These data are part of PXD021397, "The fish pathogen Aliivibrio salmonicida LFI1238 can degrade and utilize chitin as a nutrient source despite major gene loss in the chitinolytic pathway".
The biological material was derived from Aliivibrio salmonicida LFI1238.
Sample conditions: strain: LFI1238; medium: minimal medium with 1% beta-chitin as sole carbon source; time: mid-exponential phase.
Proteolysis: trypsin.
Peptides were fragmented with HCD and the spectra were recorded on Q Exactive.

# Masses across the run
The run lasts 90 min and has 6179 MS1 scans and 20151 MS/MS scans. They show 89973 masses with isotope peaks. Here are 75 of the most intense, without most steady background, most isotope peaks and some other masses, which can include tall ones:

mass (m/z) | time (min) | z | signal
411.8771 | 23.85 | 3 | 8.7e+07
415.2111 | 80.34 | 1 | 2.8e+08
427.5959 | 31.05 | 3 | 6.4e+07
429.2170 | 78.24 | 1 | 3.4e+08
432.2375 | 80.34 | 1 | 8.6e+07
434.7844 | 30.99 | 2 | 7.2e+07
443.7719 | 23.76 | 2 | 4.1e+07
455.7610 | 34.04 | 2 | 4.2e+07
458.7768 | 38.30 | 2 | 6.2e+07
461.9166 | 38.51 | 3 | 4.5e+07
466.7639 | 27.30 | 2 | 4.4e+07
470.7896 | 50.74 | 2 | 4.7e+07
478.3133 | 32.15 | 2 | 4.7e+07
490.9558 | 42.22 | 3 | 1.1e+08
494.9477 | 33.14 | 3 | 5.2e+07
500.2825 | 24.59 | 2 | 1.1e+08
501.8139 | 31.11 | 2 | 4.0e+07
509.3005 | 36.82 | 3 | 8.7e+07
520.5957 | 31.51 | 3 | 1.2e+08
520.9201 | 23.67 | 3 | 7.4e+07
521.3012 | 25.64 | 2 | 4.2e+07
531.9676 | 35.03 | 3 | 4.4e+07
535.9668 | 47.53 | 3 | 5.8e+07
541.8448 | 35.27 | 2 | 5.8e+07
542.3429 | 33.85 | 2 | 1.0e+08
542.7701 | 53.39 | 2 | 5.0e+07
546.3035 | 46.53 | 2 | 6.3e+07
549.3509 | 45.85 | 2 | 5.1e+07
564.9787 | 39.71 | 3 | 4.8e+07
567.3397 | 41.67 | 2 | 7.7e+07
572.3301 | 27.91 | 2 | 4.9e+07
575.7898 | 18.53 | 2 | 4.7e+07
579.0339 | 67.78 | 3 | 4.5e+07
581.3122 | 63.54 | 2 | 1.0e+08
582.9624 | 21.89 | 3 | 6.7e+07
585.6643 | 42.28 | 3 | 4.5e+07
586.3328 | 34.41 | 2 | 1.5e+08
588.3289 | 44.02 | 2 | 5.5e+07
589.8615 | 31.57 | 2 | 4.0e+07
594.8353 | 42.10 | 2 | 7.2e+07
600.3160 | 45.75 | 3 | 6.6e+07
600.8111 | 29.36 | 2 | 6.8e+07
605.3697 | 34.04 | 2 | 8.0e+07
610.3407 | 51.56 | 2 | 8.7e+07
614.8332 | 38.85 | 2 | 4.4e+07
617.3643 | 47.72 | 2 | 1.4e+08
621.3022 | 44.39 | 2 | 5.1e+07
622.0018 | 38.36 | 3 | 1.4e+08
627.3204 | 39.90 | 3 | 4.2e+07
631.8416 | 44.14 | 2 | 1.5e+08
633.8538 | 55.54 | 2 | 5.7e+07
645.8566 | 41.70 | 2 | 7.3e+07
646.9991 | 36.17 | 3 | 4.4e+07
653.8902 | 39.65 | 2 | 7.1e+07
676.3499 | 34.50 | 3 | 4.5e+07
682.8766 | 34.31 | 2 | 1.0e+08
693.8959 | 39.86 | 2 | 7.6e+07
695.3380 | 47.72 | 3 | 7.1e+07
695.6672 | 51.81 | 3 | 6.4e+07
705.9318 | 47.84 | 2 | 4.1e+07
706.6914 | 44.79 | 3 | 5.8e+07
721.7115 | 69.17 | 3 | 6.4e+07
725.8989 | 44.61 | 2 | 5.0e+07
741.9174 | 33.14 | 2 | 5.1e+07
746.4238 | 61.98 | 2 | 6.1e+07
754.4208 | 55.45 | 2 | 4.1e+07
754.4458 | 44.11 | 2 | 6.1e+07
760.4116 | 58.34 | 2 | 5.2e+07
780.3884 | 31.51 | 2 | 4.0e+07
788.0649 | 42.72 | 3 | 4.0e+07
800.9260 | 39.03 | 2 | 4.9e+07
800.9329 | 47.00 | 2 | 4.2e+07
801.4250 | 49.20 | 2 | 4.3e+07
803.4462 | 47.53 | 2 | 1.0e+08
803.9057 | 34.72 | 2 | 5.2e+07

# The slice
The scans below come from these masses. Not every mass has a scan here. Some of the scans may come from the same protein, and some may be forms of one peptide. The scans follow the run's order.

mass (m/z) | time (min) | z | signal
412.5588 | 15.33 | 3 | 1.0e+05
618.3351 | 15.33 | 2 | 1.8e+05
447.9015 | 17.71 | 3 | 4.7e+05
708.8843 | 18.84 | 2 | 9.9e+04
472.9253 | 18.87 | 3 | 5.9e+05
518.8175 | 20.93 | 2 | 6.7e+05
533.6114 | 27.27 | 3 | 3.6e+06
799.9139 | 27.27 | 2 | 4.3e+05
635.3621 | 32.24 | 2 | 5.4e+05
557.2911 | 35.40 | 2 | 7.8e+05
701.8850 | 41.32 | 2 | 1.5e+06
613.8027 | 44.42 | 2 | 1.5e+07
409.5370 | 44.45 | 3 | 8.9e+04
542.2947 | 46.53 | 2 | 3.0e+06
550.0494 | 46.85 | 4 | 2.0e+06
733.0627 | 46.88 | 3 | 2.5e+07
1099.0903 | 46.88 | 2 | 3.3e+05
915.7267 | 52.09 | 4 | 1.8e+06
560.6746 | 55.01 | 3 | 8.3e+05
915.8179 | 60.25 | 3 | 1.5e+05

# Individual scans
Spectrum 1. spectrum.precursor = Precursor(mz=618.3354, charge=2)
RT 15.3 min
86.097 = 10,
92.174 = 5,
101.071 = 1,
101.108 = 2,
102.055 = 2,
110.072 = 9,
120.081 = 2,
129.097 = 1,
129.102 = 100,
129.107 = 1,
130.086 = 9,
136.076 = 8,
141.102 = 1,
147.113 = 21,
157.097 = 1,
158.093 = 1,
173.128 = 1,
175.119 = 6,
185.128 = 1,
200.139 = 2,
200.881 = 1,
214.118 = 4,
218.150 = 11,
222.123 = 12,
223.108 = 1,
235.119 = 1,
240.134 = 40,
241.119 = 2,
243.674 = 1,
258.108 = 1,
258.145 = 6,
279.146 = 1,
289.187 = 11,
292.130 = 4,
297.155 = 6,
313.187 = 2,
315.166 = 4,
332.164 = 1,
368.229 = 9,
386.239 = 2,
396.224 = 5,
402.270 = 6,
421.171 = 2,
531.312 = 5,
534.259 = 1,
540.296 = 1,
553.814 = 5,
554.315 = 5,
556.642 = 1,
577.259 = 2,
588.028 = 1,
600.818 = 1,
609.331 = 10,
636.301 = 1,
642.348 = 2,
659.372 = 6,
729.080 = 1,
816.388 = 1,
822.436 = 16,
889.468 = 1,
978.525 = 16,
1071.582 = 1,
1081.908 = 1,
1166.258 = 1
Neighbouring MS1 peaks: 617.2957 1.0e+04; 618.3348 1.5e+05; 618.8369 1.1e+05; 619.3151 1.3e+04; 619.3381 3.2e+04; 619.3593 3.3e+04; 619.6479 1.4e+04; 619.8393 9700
Top candidate: EKGVYQEIAAK, confident, 99%
Source protein: Arginine/ornithine periplasmic binding protein-dependent transporter (aotJ, B6EH61)
Fragment matches:
129.102 y1-H2O
240.134 b2-H2O
147.113 y1
822.436 y7
978.525 y9
289.187 y3
218.150 y2
86.097 immonium L/I
609.331 precursor-H2O++
130.086 y1-NH3
136.076 immonium Y
297.155 b3-H2O
659.372 y6
258.145 b2
402.270 y4
554.315 y10++ iso1
396.224 b4-H2O
531.312 y5
553.814 y10++
315.166 b3
292.130 YQ internal
241.119 b2-NH3
101.108 immonium K
421.171 YQE internal
102.055 a1
200.139 y2-H2O
642.348 y6-NH3
157.097 GV internal
258.108 QE internal
816.388 b7-H2O
101.071 immonium Q
534.259 YQEI internal
185.128 IA internal

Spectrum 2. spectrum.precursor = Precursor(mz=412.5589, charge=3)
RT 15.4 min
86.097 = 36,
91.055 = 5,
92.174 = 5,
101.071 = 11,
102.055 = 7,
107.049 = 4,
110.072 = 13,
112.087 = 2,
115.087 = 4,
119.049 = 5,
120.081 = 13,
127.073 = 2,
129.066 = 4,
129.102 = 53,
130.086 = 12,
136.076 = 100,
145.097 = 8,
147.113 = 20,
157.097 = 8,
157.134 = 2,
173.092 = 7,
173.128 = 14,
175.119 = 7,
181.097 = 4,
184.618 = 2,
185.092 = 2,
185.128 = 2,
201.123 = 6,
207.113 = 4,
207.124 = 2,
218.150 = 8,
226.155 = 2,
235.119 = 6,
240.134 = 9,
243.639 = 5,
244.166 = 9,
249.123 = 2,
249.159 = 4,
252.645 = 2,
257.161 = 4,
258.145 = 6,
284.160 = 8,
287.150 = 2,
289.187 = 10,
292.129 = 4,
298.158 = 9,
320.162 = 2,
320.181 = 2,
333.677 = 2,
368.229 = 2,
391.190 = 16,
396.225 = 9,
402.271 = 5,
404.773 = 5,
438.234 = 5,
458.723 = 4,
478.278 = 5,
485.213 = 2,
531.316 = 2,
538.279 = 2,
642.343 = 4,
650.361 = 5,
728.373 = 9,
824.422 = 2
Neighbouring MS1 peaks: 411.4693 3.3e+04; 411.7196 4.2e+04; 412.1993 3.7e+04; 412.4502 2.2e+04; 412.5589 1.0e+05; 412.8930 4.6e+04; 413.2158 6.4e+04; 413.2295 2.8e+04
Same neutral mass as scan 1, in a different charge state and at about the same time. The peaks in common include that scan's b2, y1, y2, y3, y4 and y5.
Top candidate: EKGVYQEIAAK, confident, 99%
Source protein: Arginine/ornithine periplasmic binding protein-dependent transporter (aotJ, B6EH61)
Fragment matches:
136.076 immonium Y
129.102 y1-H2O
86.097 immonium L/I
147.113 y1
130.086 y1-NH3
101.071 immonium Q
289.187 y3
240.134 b2-H2O
396.225 b4-H2O
218.150 y2
157.097 GV internal
145.097 y3++
102.055 a1
201.123 y2-NH3
258.145 b2
402.271 y4
642.343 y6-NH3
292.129 YQ internal
320.162 GVY internal
185.128 IA internal
157.134 IA-CO internal
531.316 y5

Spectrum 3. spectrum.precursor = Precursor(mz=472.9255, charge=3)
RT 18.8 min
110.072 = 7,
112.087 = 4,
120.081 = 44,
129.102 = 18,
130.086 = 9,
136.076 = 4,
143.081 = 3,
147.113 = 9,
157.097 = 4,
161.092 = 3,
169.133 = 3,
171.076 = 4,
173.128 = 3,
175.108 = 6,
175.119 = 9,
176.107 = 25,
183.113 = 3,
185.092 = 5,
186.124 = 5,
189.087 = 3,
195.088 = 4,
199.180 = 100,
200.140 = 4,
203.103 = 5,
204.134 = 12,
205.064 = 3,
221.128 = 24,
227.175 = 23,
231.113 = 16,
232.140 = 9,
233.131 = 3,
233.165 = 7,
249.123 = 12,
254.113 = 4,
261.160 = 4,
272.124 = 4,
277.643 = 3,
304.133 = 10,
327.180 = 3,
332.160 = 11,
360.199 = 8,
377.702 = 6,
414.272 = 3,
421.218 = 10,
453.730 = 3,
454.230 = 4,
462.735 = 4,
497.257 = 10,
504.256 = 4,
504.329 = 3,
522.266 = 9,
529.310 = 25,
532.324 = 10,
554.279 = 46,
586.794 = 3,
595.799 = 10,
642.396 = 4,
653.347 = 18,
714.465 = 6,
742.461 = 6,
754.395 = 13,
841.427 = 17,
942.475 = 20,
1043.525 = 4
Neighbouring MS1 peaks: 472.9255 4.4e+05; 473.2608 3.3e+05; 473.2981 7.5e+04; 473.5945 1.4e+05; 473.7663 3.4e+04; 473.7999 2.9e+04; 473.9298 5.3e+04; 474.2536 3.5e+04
Top candidate: IIFTTSTVGHQGR, confident, 99%
Source protein: NAD-or NADP-dependent oxidoreductase (VSAL_I1160, B6EJI2)
Fragment matches:
199.180 a2
554.279 y5
120.081 immonium F
221.128 FT-CO internal
227.175 b2
942.475 y9
653.347 y6
129.102 VG-CO internal
841.427 y8
231.113 FT-H2O internal
754.395 y7
249.123 FT internal
595.799 y11++
497.257 y4
421.218 y8++
232.140 y2
522.266 y10++
175.119 y1
360.199 y3
233.165 IF-CO internal
110.072 immonium H
377.702 y7++
175.108 TT-CO internal
203.103 TT internal
185.092 TT-H2O internal
462.735 y9-H2O++
261.160 IF internal
1043.525 y10
157.097 VG internal
195.088 GH internal
171.076 TS-H2O internal
112.087 immonium R-NH3
327.180 y6++
586.794 y11-H2O++
277.643 y5++
189.087 TS internal
161.092 TS-CO internal

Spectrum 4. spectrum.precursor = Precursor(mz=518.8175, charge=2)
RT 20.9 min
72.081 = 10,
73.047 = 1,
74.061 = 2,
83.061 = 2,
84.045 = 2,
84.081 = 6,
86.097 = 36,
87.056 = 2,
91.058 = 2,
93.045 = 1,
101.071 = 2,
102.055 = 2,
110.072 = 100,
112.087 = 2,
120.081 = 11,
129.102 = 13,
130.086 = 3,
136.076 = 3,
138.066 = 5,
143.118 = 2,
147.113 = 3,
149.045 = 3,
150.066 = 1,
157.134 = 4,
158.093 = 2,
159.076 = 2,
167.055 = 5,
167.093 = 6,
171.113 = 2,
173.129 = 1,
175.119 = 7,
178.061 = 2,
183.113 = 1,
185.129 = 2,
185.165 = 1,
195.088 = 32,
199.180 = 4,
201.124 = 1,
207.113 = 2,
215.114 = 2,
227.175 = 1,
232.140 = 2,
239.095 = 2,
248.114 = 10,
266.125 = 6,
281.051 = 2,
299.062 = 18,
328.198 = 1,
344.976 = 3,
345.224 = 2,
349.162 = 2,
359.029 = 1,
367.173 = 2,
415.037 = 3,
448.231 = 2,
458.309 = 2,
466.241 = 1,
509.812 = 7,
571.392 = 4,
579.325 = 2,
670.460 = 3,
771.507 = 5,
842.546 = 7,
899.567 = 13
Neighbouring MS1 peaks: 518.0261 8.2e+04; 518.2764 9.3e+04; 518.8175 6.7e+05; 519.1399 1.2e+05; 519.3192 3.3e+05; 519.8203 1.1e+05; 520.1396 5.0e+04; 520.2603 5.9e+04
Top candidate: HGATVILLGR, confident, 99%
Source protein: NAD-or NADP-dependent oxidoreductase (VSAL_I1160, B6EJI2)
Fragment matches:
110.072 immonium H
86.097 immonium L/I
195.088 b2
899.567 y9
72.081 immonium V
248.114 b3-H2O
175.119 y1
509.812 precursor-H2O++
842.546 y8
266.125 b3
167.093 a2
771.507 y7
571.392 y5
199.180 IL-CO internal
670.460 y6
74.061 immonium T
458.309 y4
232.140 y2
158.093 y1-NH3
579.325 b6
349.162 b4-H2O
345.224 y3
112.087 immonium R-NH3
215.114 y2-NH3
367.173 b4
171.113 LG internal
143.118 LG-CO internal
448.231 b5-H2O
201.124 TV internal
466.241 b5
328.198 y3-NH3
173.129 TV-CO internal
227.175 IL internal
183.113 TV-H2O internal

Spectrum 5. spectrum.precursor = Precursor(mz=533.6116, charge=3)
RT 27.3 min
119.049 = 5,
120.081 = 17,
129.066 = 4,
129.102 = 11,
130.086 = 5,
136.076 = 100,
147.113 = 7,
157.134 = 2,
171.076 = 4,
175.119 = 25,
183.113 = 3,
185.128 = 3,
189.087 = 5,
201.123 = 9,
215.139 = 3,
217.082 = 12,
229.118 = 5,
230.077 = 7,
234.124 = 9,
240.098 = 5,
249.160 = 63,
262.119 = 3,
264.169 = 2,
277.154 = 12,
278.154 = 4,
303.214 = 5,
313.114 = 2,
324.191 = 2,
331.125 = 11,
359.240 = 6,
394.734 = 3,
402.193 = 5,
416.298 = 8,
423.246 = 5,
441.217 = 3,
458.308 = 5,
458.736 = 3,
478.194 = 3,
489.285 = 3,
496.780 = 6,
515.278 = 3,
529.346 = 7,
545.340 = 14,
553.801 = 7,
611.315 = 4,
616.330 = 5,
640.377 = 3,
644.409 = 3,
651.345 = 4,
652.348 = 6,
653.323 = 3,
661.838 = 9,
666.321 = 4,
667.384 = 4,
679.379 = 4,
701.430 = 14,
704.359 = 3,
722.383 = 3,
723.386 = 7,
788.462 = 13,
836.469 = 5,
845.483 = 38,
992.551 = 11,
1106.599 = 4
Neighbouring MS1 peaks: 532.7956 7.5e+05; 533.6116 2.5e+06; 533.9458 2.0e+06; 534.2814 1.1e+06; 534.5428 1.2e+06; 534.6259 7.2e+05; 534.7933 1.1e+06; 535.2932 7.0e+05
Top candidate: YLTDNFGSGVELKR, confident, 99%
Source protein: Arginine/ornithine periplasmic binding protein-dependent transporter (aotJ, B6EH61)
Fragment matches:
136.076 immonium Y
249.160 a2
845.483 y8
175.119 y1
120.081 immonium F
545.340 y4
701.430 y6
788.462 y7
217.082 TD internal
277.154 b2
331.125 TDN internal
992.551 y9
201.123 VE-CO internal
661.838 y12++
234.124 NF-CO internal
416.298 y3
553.801 y10++
230.077 DN internal
496.780 y9++
423.246 y8++
229.118 VE internal
303.214 y2
189.087 TD-CO internal
611.315 y11++
1106.599 y10
478.194 TDNF internal
644.409 y5
215.139 LT internal
653.323 y12-NH3++
394.734 y7++
262.119 NF internal
264.169 y4-H2O++
313.114 TDN-H2O internal

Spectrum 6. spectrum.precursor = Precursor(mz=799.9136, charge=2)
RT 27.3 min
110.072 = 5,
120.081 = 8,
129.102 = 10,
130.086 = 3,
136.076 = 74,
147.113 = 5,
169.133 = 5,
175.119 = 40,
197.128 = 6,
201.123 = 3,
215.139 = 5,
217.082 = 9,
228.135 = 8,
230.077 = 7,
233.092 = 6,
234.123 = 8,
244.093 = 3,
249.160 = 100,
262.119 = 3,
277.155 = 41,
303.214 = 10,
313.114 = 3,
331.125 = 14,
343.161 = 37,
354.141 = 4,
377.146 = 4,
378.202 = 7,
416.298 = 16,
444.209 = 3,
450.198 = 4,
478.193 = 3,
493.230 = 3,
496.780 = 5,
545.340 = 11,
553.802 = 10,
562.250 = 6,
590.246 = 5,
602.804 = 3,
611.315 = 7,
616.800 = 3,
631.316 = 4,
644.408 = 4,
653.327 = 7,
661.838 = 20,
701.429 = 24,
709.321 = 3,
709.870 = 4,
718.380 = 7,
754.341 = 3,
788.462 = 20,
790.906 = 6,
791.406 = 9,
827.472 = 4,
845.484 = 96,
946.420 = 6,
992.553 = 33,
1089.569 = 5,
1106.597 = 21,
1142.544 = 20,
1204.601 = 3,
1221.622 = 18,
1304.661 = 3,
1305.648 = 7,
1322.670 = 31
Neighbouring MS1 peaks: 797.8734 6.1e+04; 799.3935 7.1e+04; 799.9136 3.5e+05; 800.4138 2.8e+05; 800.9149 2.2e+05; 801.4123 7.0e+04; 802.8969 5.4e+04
The same neutral mass as scan 5, in a different charge state and at about the same time. Recurring here: scan 5's y7, y8, y9, y9++, y10, y10++, y11++ and y12++.
Top candidate: YLTDNFGSGVELKR, confident, 99%
Source protein: Arginine/ornithine periplasmic binding protein-dependent transporter (aotJ, B6EH61)
Fragment matches:
249.160 a2
845.484 y8
136.076 immonium Y
277.155 b2
175.119 y1
992.553 y9
1322.670 y12
701.429 y6
1106.597 y10
661.838 y12++
788.462 y7
1221.622 y11
416.298 y3
331.125 TDN internal
545.340 y4
303.214 y2
553.802 y10++
217.082 TD internal
791.406 precursor-NH3++
234.123 NF-CO internal
120.081 immonium F
611.315 y11++
230.077 DN internal
378.202 b3
1305.648 y12-NH3
653.327 y12-NH3++
718.380 y13++
790.906 precursor-H2O++
197.128 LT-H2O internal
1089.569 y10-NH3
590.246 b5-NH3
215.139 LT internal
496.780 y9++
827.472 y8-H2O
644.408 y5
709.870 y13-NH3++
377.146 DNF internal
313.114 TDN-H2O internal
493.230 b4
754.341 b6
478.193 TDNF internal
602.804 y11-NH3++
1304.661 y12-H2O
262.119 NF internal
1204.601 y11-NH3
444.209 LTDN internal

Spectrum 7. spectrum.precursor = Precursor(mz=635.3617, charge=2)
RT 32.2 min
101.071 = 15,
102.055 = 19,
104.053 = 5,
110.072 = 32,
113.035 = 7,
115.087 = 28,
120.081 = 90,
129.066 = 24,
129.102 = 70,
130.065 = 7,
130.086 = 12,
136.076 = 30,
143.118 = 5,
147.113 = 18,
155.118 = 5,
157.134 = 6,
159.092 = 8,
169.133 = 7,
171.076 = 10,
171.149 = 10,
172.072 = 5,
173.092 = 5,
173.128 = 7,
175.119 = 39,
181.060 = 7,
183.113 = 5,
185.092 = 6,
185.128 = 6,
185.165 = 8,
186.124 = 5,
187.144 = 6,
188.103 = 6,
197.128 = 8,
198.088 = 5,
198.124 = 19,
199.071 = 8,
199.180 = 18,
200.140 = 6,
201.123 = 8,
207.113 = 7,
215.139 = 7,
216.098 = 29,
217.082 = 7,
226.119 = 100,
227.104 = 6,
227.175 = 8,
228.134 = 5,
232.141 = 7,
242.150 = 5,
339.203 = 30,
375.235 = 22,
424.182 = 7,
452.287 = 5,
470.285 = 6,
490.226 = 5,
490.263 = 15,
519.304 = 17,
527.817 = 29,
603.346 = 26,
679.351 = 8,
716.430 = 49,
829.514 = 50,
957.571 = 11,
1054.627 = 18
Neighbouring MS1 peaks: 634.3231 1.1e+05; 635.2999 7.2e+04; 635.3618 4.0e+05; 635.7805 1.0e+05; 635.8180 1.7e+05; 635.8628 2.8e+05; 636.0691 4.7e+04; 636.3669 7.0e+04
Top candidate: TNPQIILDTVR, confident, 99%
Source protein: Flagellar assembly protein FliH (fliH, B6EJD6)
Fragment matches:
829.514 y7
716.430 y6
175.119 y1
339.203 PQI internal
527.817 y9++
216.098 b2
603.346 y5
375.235 y3
1054.627 y9
519.304 y9-NH3++
490.263 y4
101.071 immonium Q
957.571 y8
199.071 b2-NH3
424.182 b4-NH3
470.285 y8-H2O++
188.103 a2
452.287 PQII internal
198.088 b2-H2O

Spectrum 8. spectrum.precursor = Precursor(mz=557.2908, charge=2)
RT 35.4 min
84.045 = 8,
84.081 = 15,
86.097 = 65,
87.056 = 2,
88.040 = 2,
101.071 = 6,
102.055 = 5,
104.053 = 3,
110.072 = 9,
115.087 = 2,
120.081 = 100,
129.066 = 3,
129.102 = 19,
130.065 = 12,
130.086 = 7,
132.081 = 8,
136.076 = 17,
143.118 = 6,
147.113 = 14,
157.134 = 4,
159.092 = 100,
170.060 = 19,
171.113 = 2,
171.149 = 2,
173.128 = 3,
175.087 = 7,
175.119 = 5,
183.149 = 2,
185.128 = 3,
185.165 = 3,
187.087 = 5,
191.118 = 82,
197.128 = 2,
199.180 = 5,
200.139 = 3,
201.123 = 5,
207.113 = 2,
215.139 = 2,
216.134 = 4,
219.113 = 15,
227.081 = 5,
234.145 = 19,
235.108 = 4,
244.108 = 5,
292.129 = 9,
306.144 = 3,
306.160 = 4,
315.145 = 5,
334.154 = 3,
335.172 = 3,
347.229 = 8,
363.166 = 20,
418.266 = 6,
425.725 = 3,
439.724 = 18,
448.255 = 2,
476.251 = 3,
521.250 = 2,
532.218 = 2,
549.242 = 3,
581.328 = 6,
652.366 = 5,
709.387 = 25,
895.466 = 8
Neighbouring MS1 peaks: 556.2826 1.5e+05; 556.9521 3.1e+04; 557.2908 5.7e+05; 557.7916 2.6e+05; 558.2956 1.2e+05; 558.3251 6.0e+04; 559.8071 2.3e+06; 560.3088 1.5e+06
Top candidate: AFWGAYAISK, confident, 99%
Source protein: NAD-or NADP-dependent oxidoreductase (VSAL_I1160, B6EJI2)
Fragment matches:
159.092 immonium W
120.081 immonium F
191.118 a2
86.097 immonium L/I
709.387 y7
363.166 GAYA internal
129.102 y1-H2O
234.145 y2
439.724 y8-NH3++
136.076 immonium Y
84.081 immonium K-NH3
219.113 b2
147.113 y1
292.129 GAY internal
347.229 y3
895.466 y8
130.086 y1-NH3
418.266 y4
581.328 y5
101.071 GA-CO internal
652.366 y6
244.108 WG internal
315.145 WGA internal
201.123 IS internal
235.108 AY internal
306.160 FW-CO internal
216.134 y2-H2O
157.134 AI-CO internal
306.144 AYA internal
185.128 AI internal
173.128 IS-CO internal
334.154 FW internal
129.066 GA internal
207.113 AY-CO internal

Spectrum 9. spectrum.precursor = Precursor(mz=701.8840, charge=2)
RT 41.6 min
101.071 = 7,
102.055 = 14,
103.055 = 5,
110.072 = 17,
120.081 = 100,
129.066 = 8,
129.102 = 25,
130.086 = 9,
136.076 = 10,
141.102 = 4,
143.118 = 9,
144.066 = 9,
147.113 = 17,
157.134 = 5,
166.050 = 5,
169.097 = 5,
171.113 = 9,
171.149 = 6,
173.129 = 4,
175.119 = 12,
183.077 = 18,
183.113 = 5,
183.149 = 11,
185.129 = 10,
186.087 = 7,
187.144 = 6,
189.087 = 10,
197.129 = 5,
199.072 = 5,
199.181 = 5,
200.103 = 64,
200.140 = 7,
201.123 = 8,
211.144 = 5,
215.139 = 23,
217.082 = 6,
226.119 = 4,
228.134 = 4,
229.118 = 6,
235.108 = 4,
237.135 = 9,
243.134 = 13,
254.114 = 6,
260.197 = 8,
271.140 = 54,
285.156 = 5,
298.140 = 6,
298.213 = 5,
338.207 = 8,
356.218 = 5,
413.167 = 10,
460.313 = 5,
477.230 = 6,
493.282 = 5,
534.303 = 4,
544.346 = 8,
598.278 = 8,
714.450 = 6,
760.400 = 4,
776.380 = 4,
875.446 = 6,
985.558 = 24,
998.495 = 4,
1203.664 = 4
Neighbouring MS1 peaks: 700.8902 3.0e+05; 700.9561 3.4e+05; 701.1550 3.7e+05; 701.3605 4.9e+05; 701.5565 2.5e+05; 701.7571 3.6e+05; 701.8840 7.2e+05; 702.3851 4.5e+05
Top candidate: AQAFPAEDISLLK, confident, 99%
Source protein: NAD-or NADP-dependent oxidoreductase (VSAL_I1160, B6EJI2)
Fragment matches:
120.081 immonium F
200.103 b2
271.140 b3
129.102 y1-H2O
985.558 y9
183.077 b2-NH3
147.113 y1
102.055 immonium E
413.167 PAED internal
130.086 y1-NH3
201.123 IS internal
260.197 y2
101.071 immonium Q
298.140 PAE internal
229.118 DI internal
254.114 b3-NH3
493.282 y9++
169.097 PA internal
183.113 IS-H2O internal
460.313 y4
173.129 IS-CO internal
1203.664 y11
141.102 PA-CO internal
Probably co-isolated: EILAVVEAVSNEK, charge 2, m/z 700.89; its peaks: b2 243.134, b3 356.218, y4 477.230, y7 776.380, y8 875.446

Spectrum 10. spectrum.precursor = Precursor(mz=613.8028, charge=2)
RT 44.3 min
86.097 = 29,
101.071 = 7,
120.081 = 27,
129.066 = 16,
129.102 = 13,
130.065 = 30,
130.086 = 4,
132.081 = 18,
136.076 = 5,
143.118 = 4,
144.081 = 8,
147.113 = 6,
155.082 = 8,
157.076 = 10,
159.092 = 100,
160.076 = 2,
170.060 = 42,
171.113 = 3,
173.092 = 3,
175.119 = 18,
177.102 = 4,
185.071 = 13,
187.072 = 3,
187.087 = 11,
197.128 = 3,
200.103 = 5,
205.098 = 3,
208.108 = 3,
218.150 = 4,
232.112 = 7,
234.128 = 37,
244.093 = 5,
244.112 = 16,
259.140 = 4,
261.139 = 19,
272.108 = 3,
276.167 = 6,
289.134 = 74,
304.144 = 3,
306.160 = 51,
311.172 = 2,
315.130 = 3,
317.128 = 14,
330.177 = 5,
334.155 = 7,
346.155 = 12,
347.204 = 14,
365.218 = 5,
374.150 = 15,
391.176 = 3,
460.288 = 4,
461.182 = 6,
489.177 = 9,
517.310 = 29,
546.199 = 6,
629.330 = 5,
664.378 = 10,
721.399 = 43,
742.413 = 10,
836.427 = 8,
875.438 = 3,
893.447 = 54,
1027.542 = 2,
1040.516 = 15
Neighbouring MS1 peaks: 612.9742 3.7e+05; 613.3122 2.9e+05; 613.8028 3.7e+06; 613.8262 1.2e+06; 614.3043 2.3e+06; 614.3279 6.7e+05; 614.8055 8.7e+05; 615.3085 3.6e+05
Top candidate: WFGDGFGIATR, confident, 99%
Source protein: Arginine/ornithine periplasmic binding protein-dependent transporter (aotJ, B6EH61)
Fragment matches:
159.092 immonium W
893.447 y9
306.160 a2
721.399 y7
517.310 y5
86.097 immonium L/I
120.081 immonium F
175.119 y1
1040.516 y10
347.204 y3
664.378 y6
836.427 y8
155.082 AT-H2O internal
334.155 b2
276.167 y2
330.177 y3-NH3
177.102 FG-CO internal
460.288 y4
143.118 GI-CO internal
259.140 y2-NH3
391.176 b3
875.438 y9-H2O
205.098 FG internal
173.092 AT internal
171.113 GI internal
Probably co-isolated: AGADGILTYFAK, charge 2, m/z 613.83; its peaks: b2 129.066, y1 147.113, b3 200.103, y2 218.150, b4 315.130, y3 365.218, y5 629.330, y6 742.413, y9 1027.542

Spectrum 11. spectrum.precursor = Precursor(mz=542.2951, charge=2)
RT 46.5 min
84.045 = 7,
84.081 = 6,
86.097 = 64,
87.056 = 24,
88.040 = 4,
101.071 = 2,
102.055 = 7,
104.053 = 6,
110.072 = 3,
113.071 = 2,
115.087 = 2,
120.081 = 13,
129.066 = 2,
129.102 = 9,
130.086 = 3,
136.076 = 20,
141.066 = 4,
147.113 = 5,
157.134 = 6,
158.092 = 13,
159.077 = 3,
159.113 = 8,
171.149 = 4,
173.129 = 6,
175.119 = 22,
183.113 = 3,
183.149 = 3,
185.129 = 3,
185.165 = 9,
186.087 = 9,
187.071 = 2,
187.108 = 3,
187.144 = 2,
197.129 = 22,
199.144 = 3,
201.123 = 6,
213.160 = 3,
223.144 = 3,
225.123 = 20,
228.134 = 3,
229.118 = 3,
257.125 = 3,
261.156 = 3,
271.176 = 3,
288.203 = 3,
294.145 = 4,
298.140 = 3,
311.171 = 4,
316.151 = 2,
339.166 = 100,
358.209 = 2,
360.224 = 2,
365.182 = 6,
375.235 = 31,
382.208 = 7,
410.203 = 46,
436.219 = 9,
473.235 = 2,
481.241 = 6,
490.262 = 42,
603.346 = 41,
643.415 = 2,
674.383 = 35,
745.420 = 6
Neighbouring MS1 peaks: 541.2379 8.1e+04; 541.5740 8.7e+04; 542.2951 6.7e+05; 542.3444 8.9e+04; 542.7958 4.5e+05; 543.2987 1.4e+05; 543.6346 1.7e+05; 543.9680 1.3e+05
Top candidate: [-17.0265]-QLNAAIDSLR, confident, 99%
Source protein: Arginine/ornithine periplasmic binding protein-dependent transporter (aotJ, B6EH61)
Fragment matches:
339.166 b3
86.097 immonium L/I
410.203 b4
490.262 y4
603.346 y5
674.383 y6
375.235 y3
87.056 immonium N
175.119 y1
197.129 a2
225.123 b2
158.092 y1-NH3
186.087 NA internal
382.208 a4
84.045 a1
173.129 SL-CO internal
157.134 AI-CO internal
201.123 SL internal
481.241 b5
745.420 y7
88.040 immonium D
311.171 a3
185.129 AI internal
183.113 SL-H2O internal
257.125 NAA internal
288.203 y2
271.176 y2-NH3
298.140 IDS-H2O internal
229.118 ID internal
228.134 LN internal
473.235 y4-NH3
358.209 y3-NH3
101.071 immonium Q
316.151 IDS internal

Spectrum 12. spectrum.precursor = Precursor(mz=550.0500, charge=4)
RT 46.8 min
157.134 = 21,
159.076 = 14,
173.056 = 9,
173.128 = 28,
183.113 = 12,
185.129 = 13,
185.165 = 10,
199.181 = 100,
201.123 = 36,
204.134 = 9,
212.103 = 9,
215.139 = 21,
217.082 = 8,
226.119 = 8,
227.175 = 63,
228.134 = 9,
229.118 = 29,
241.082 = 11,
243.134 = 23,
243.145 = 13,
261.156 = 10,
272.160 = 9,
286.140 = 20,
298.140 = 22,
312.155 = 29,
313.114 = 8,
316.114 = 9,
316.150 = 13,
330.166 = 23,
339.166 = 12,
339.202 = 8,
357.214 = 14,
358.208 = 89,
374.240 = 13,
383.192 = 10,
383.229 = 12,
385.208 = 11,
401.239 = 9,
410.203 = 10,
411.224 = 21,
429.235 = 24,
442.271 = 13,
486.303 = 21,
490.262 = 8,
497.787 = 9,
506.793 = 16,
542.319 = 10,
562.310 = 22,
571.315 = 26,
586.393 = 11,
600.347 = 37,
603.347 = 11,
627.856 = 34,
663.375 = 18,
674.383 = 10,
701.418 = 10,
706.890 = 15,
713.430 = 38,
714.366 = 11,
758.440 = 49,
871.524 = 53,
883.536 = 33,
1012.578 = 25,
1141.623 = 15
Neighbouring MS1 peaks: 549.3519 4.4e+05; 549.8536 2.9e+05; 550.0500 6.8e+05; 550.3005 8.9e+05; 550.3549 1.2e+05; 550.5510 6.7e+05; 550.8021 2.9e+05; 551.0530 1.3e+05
Top candidate: IDTVLGDASALEEGLLNKPGGK, confident, 99%
Source protein: Arginine/ornithine periplasmic binding protein-dependent transporter (aotJ, B6EH61)
Fragment matches:
358.208 y4
713.430 y7
600.347 y6
201.123 a2
627.856 y12++
883.536 y9
312.155 b3-H2O
229.118 b2
571.315 y11++
1012.578 y10
429.235 b4
243.134 LE internal
330.166 b3
298.140 DTV-H2O internal
562.310 y11-H2O++
411.224 b4-H2O
486.303 y5
215.139 LE-CO internal
157.134 AL-CO internal
286.140 LGD internal
663.375 y13++
506.793 y10++
706.890 y14++
1141.623 y11
159.076 AS internal
316.150 DTV internal
442.271 y9++
243.145 y3-H2O
185.129 AL internal
385.208 VLGD internal
714.366 b7
261.156 y3
542.319 b5
272.160 SAL internal
212.103 PGG internal
204.134 y2
497.787 y10-H2O++
173.056 GD internal
228.134 LN internal
401.239 a4
316.114 EEG internal
217.082 DT internal
Probably co-isolated: LLIGDVINIK, charge 2, m/z 549.35; its peaks: b2 227.175, y3 374.240, y5 586.393, y6 701.418, y7 758.440, y8 871.524

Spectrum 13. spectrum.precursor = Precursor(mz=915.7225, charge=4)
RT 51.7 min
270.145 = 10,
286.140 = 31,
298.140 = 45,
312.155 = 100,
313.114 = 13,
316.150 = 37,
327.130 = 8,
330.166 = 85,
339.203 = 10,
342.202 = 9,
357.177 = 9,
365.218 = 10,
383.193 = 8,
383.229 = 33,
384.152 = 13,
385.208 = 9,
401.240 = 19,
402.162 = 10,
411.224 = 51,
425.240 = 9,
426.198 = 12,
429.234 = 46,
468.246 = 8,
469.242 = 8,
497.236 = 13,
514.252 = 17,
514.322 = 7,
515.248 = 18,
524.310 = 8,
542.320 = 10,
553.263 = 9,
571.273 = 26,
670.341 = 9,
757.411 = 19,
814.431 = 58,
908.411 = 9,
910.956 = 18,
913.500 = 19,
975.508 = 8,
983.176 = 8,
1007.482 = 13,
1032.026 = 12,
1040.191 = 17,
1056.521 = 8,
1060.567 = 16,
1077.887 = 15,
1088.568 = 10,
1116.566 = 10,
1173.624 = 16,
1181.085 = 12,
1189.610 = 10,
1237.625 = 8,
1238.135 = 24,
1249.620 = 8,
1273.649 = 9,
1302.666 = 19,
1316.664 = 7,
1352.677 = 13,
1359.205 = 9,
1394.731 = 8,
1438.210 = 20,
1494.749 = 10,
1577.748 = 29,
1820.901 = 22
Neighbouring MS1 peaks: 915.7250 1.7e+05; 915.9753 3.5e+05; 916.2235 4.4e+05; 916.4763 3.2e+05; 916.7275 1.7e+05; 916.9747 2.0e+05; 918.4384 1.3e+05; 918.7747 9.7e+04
Compared with scan 12, the neutral mass is about 1462.69 Da heavier. Recurring here: that scan's b3, b4 and b5. Shifted by that mass, divided by the ion's charge: scan 12's y4 to 1820.901 (y17 here), y9++ to 1173.624 (y22++ here), y10++ to 1238.135 (y23++ here), y11++ to 1302.666 (y24++ here), y12++ to 1359.205 (y25++ here).
Top candidate: IDTVLGDASALEEGLLNKPGGKEYEFVGPSLTDPK, confident, 99%
Source protein: Arginine/ornithine periplasmic binding protein-dependent transporter (aotJ, B6EH61)
Fragment matches:
312.155 b3-H2O
330.166 b3
814.431 y8
411.224 b4-H2O
429.234 b4
298.140 DTV-H2O internal
316.150 DTV internal
286.140 LGD internal
1238.135 y23++
1820.901 y17
401.240 a4
757.411 y7
1302.666 y24++
913.500 y9
910.956 y17++
1040.191 y30+++
514.252 PSLTD internal
1173.624 y22++
1060.567 y10
1077.887 y31+++
1352.677 y12
1032.026 y19++
1088.568 y20++
1189.610 y11
542.320 b5
357.177 LGDA internal
1359.205 y25++
385.208 VLGD internal
469.242 PGGKE internal
1394.731 y26++
524.310 b5-H2O
514.322 a5

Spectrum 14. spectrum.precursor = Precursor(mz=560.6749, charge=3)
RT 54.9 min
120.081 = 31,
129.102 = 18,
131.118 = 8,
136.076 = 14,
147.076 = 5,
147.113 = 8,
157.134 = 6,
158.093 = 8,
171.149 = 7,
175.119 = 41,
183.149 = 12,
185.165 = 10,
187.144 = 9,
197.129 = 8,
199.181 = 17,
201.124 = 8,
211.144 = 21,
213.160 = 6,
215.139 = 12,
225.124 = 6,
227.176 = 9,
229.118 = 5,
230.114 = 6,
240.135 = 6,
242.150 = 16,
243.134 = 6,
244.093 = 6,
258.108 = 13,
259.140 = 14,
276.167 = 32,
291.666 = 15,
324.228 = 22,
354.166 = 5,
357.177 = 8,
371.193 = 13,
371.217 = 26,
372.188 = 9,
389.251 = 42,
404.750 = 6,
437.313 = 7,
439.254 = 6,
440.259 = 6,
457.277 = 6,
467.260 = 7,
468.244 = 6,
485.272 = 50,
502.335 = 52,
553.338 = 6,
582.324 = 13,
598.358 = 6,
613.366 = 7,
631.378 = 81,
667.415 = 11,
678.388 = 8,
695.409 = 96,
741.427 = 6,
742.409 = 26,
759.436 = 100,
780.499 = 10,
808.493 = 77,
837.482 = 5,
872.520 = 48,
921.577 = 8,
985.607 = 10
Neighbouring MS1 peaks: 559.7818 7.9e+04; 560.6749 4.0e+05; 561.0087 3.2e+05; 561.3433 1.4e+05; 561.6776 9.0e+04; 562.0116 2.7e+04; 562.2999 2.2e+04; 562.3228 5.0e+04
Top candidate: KQDIPLLLQELLTR, confident, 99%
Source protein: Sigma 54 dependent transcription regulator (flaK, B6EJE2)
Fragment matches:
759.436 y6
695.409 b6
631.378 y5
808.493 b7
502.335 y4
485.272 b4
872.520 y7
389.251 y3
175.119 y1
276.167 y2
120.081 b2-H2O++
742.409 y6-NH3
371.217 y6-H2O++
324.228 IPL internal
211.144 IP internal
199.181 LL-CO internal
242.150 LQ internal
291.666 b5++
259.140 y2-NH3
258.108 QE internal
582.324 b5
371.193 LQE internal
183.149 IP-CO internal
215.139 LT internal
667.415 a6
780.499 a7
985.607 y8
187.144 LT-CO internal
372.188 b3
227.176 LL internal
201.124 DI-CO internal
921.577 b8
158.093 y1-NH3
678.388 b6-NH3
357.177 QDI internal
197.129 LT-H2O internal
467.260 b4-H2O
437.313 IPLL internal
613.366 y5-H2O
240.135 b2-NH3
439.254 DIPL internal
243.134 EL internal
741.427 y6-H2O
230.114 QE-CO internal
468.244 b4-NH3
225.124 EL-H2O internal
244.093 QD internal
404.750 b7++
457.277 a4
229.118 DI internal

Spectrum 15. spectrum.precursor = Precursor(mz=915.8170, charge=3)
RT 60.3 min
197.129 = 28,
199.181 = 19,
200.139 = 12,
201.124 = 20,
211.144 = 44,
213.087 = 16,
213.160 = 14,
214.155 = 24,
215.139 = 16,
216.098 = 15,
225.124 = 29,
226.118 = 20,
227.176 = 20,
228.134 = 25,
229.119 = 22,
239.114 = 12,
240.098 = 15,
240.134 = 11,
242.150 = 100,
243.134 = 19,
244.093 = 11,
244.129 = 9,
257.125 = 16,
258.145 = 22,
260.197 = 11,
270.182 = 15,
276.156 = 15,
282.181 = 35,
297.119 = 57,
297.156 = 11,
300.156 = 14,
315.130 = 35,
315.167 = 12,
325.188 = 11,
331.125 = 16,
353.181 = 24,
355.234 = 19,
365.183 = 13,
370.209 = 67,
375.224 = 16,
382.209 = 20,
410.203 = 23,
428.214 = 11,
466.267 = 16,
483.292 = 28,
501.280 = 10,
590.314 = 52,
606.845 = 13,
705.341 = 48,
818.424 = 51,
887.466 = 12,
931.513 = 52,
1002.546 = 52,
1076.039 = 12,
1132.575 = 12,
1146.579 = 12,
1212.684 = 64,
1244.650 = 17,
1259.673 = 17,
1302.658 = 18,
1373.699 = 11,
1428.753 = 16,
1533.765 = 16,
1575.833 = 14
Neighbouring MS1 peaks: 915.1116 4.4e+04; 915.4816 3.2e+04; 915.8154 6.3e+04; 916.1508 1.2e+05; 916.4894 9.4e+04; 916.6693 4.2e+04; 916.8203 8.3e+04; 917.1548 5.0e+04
Top candidate: IQQLIEMADKFSEPLALLDSQVEK, confident, 99%
Source protein: Flagellar assembly protein FliH (fliH, B6EJD6)
Fragment matches:
242.150 b2
370.209 b3
1212.684 y11
1002.546 y9
590.314 y5
931.513 y8
818.424 y7
705.341 y6
211.144 PL internal
282.181 PLA internal
225.124 b2-NH3
483.292 b4
228.134 QV internal
214.155 a2
353.181 b3-NH3
258.145 y2-H2O
229.119 LD internal
227.176 LI internal
201.124 LD-CO internal
355.234 QLI internal
243.134 IE internal
199.181 LI-CO internal
375.224 y3
1428.753 y13
331.125 DSQ internal
257.125 QQ internal
1533.765 b13
215.139 IE-CO internal
216.098 SQ internal
276.156 y2
1575.833 y14
606.845 y11++
315.167 ADK internal
200.139 QV-CO internal
244.129 DK internal

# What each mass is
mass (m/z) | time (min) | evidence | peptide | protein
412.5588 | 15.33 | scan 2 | EKGVYQEIAAK | aotJ
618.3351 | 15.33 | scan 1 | EKGVYQEIAAK | aotJ
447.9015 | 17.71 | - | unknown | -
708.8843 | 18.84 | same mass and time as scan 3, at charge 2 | IIFTTSTVGHQGR | NAD-or NADP-dependent oxidoreductase (B6EJI2)
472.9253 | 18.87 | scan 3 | IIFTTSTVGHQGR | NAD-or NADP-dependent oxidoreductase (B6EJI2)
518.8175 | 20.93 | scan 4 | HGATVILLGR | NAD-or NADP-dependent oxidoreductase (B6EJI2)
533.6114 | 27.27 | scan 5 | YLTDNFGSGVELKR | aotJ
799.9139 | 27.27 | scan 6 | YLTDNFGSGVELKR | aotJ
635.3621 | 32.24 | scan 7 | TNPQIILDTVR | fliH
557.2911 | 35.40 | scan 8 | AFWGAYAISK | NAD-or NADP-dependent oxidoreductase (B6EJI2)
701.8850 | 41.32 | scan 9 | AQAFPAEDISLLK | NAD-or NADP-dependent oxidoreductase (B6EJI2)
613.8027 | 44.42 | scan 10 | WFGDGFGIATR | aotJ
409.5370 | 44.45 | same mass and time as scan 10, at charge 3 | WFGDGFGIATR | aotJ
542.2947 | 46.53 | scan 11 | [-17.0265]-QLNAAIDSLR | aotJ
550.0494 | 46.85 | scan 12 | IDTVLGDASALEEGLLNKPGGK | aotJ
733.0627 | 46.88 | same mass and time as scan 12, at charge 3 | IDTVLGDASALEEGLLNKPGGK | aotJ
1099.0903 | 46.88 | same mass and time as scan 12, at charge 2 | IDTVLGDASALEEGLLNKPGGK | aotJ
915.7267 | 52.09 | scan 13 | IDTVLGDASALEEGLLNKPGGKEYEFVGPSLTDPK | aotJ
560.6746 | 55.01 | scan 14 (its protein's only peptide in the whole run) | KQDIPLLLQELLTR | flaK (rests on one peptide)
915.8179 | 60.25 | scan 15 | IQQLIEMADKFSEPLALLDSQVEK | fliH

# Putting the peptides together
- Scans 1, 2, 5, 6, 10, 11, 12 and 13: 6 peptides of Arginine/ornithine periplasmic binding protein-dependent transporter (aotJ, B6EH61). These scans cover residues 146-159, 175-220 and 229-249 of its 258 residues.
- Scans 3, 4, 8 and 9: 4 peptides of NAD-or NADP-dependent oxidoreductase (VSAL_I1160, B6EJI2). These scans cover residues 35-44, 147-169 and 204-216 of its 246 residues.
- Scans 7 and 15: 2 peptides of Flagellar assembly protein FliH (fliH, B6EJD6). These scans cover residues 126-149 and 169-179 of its 265 residues.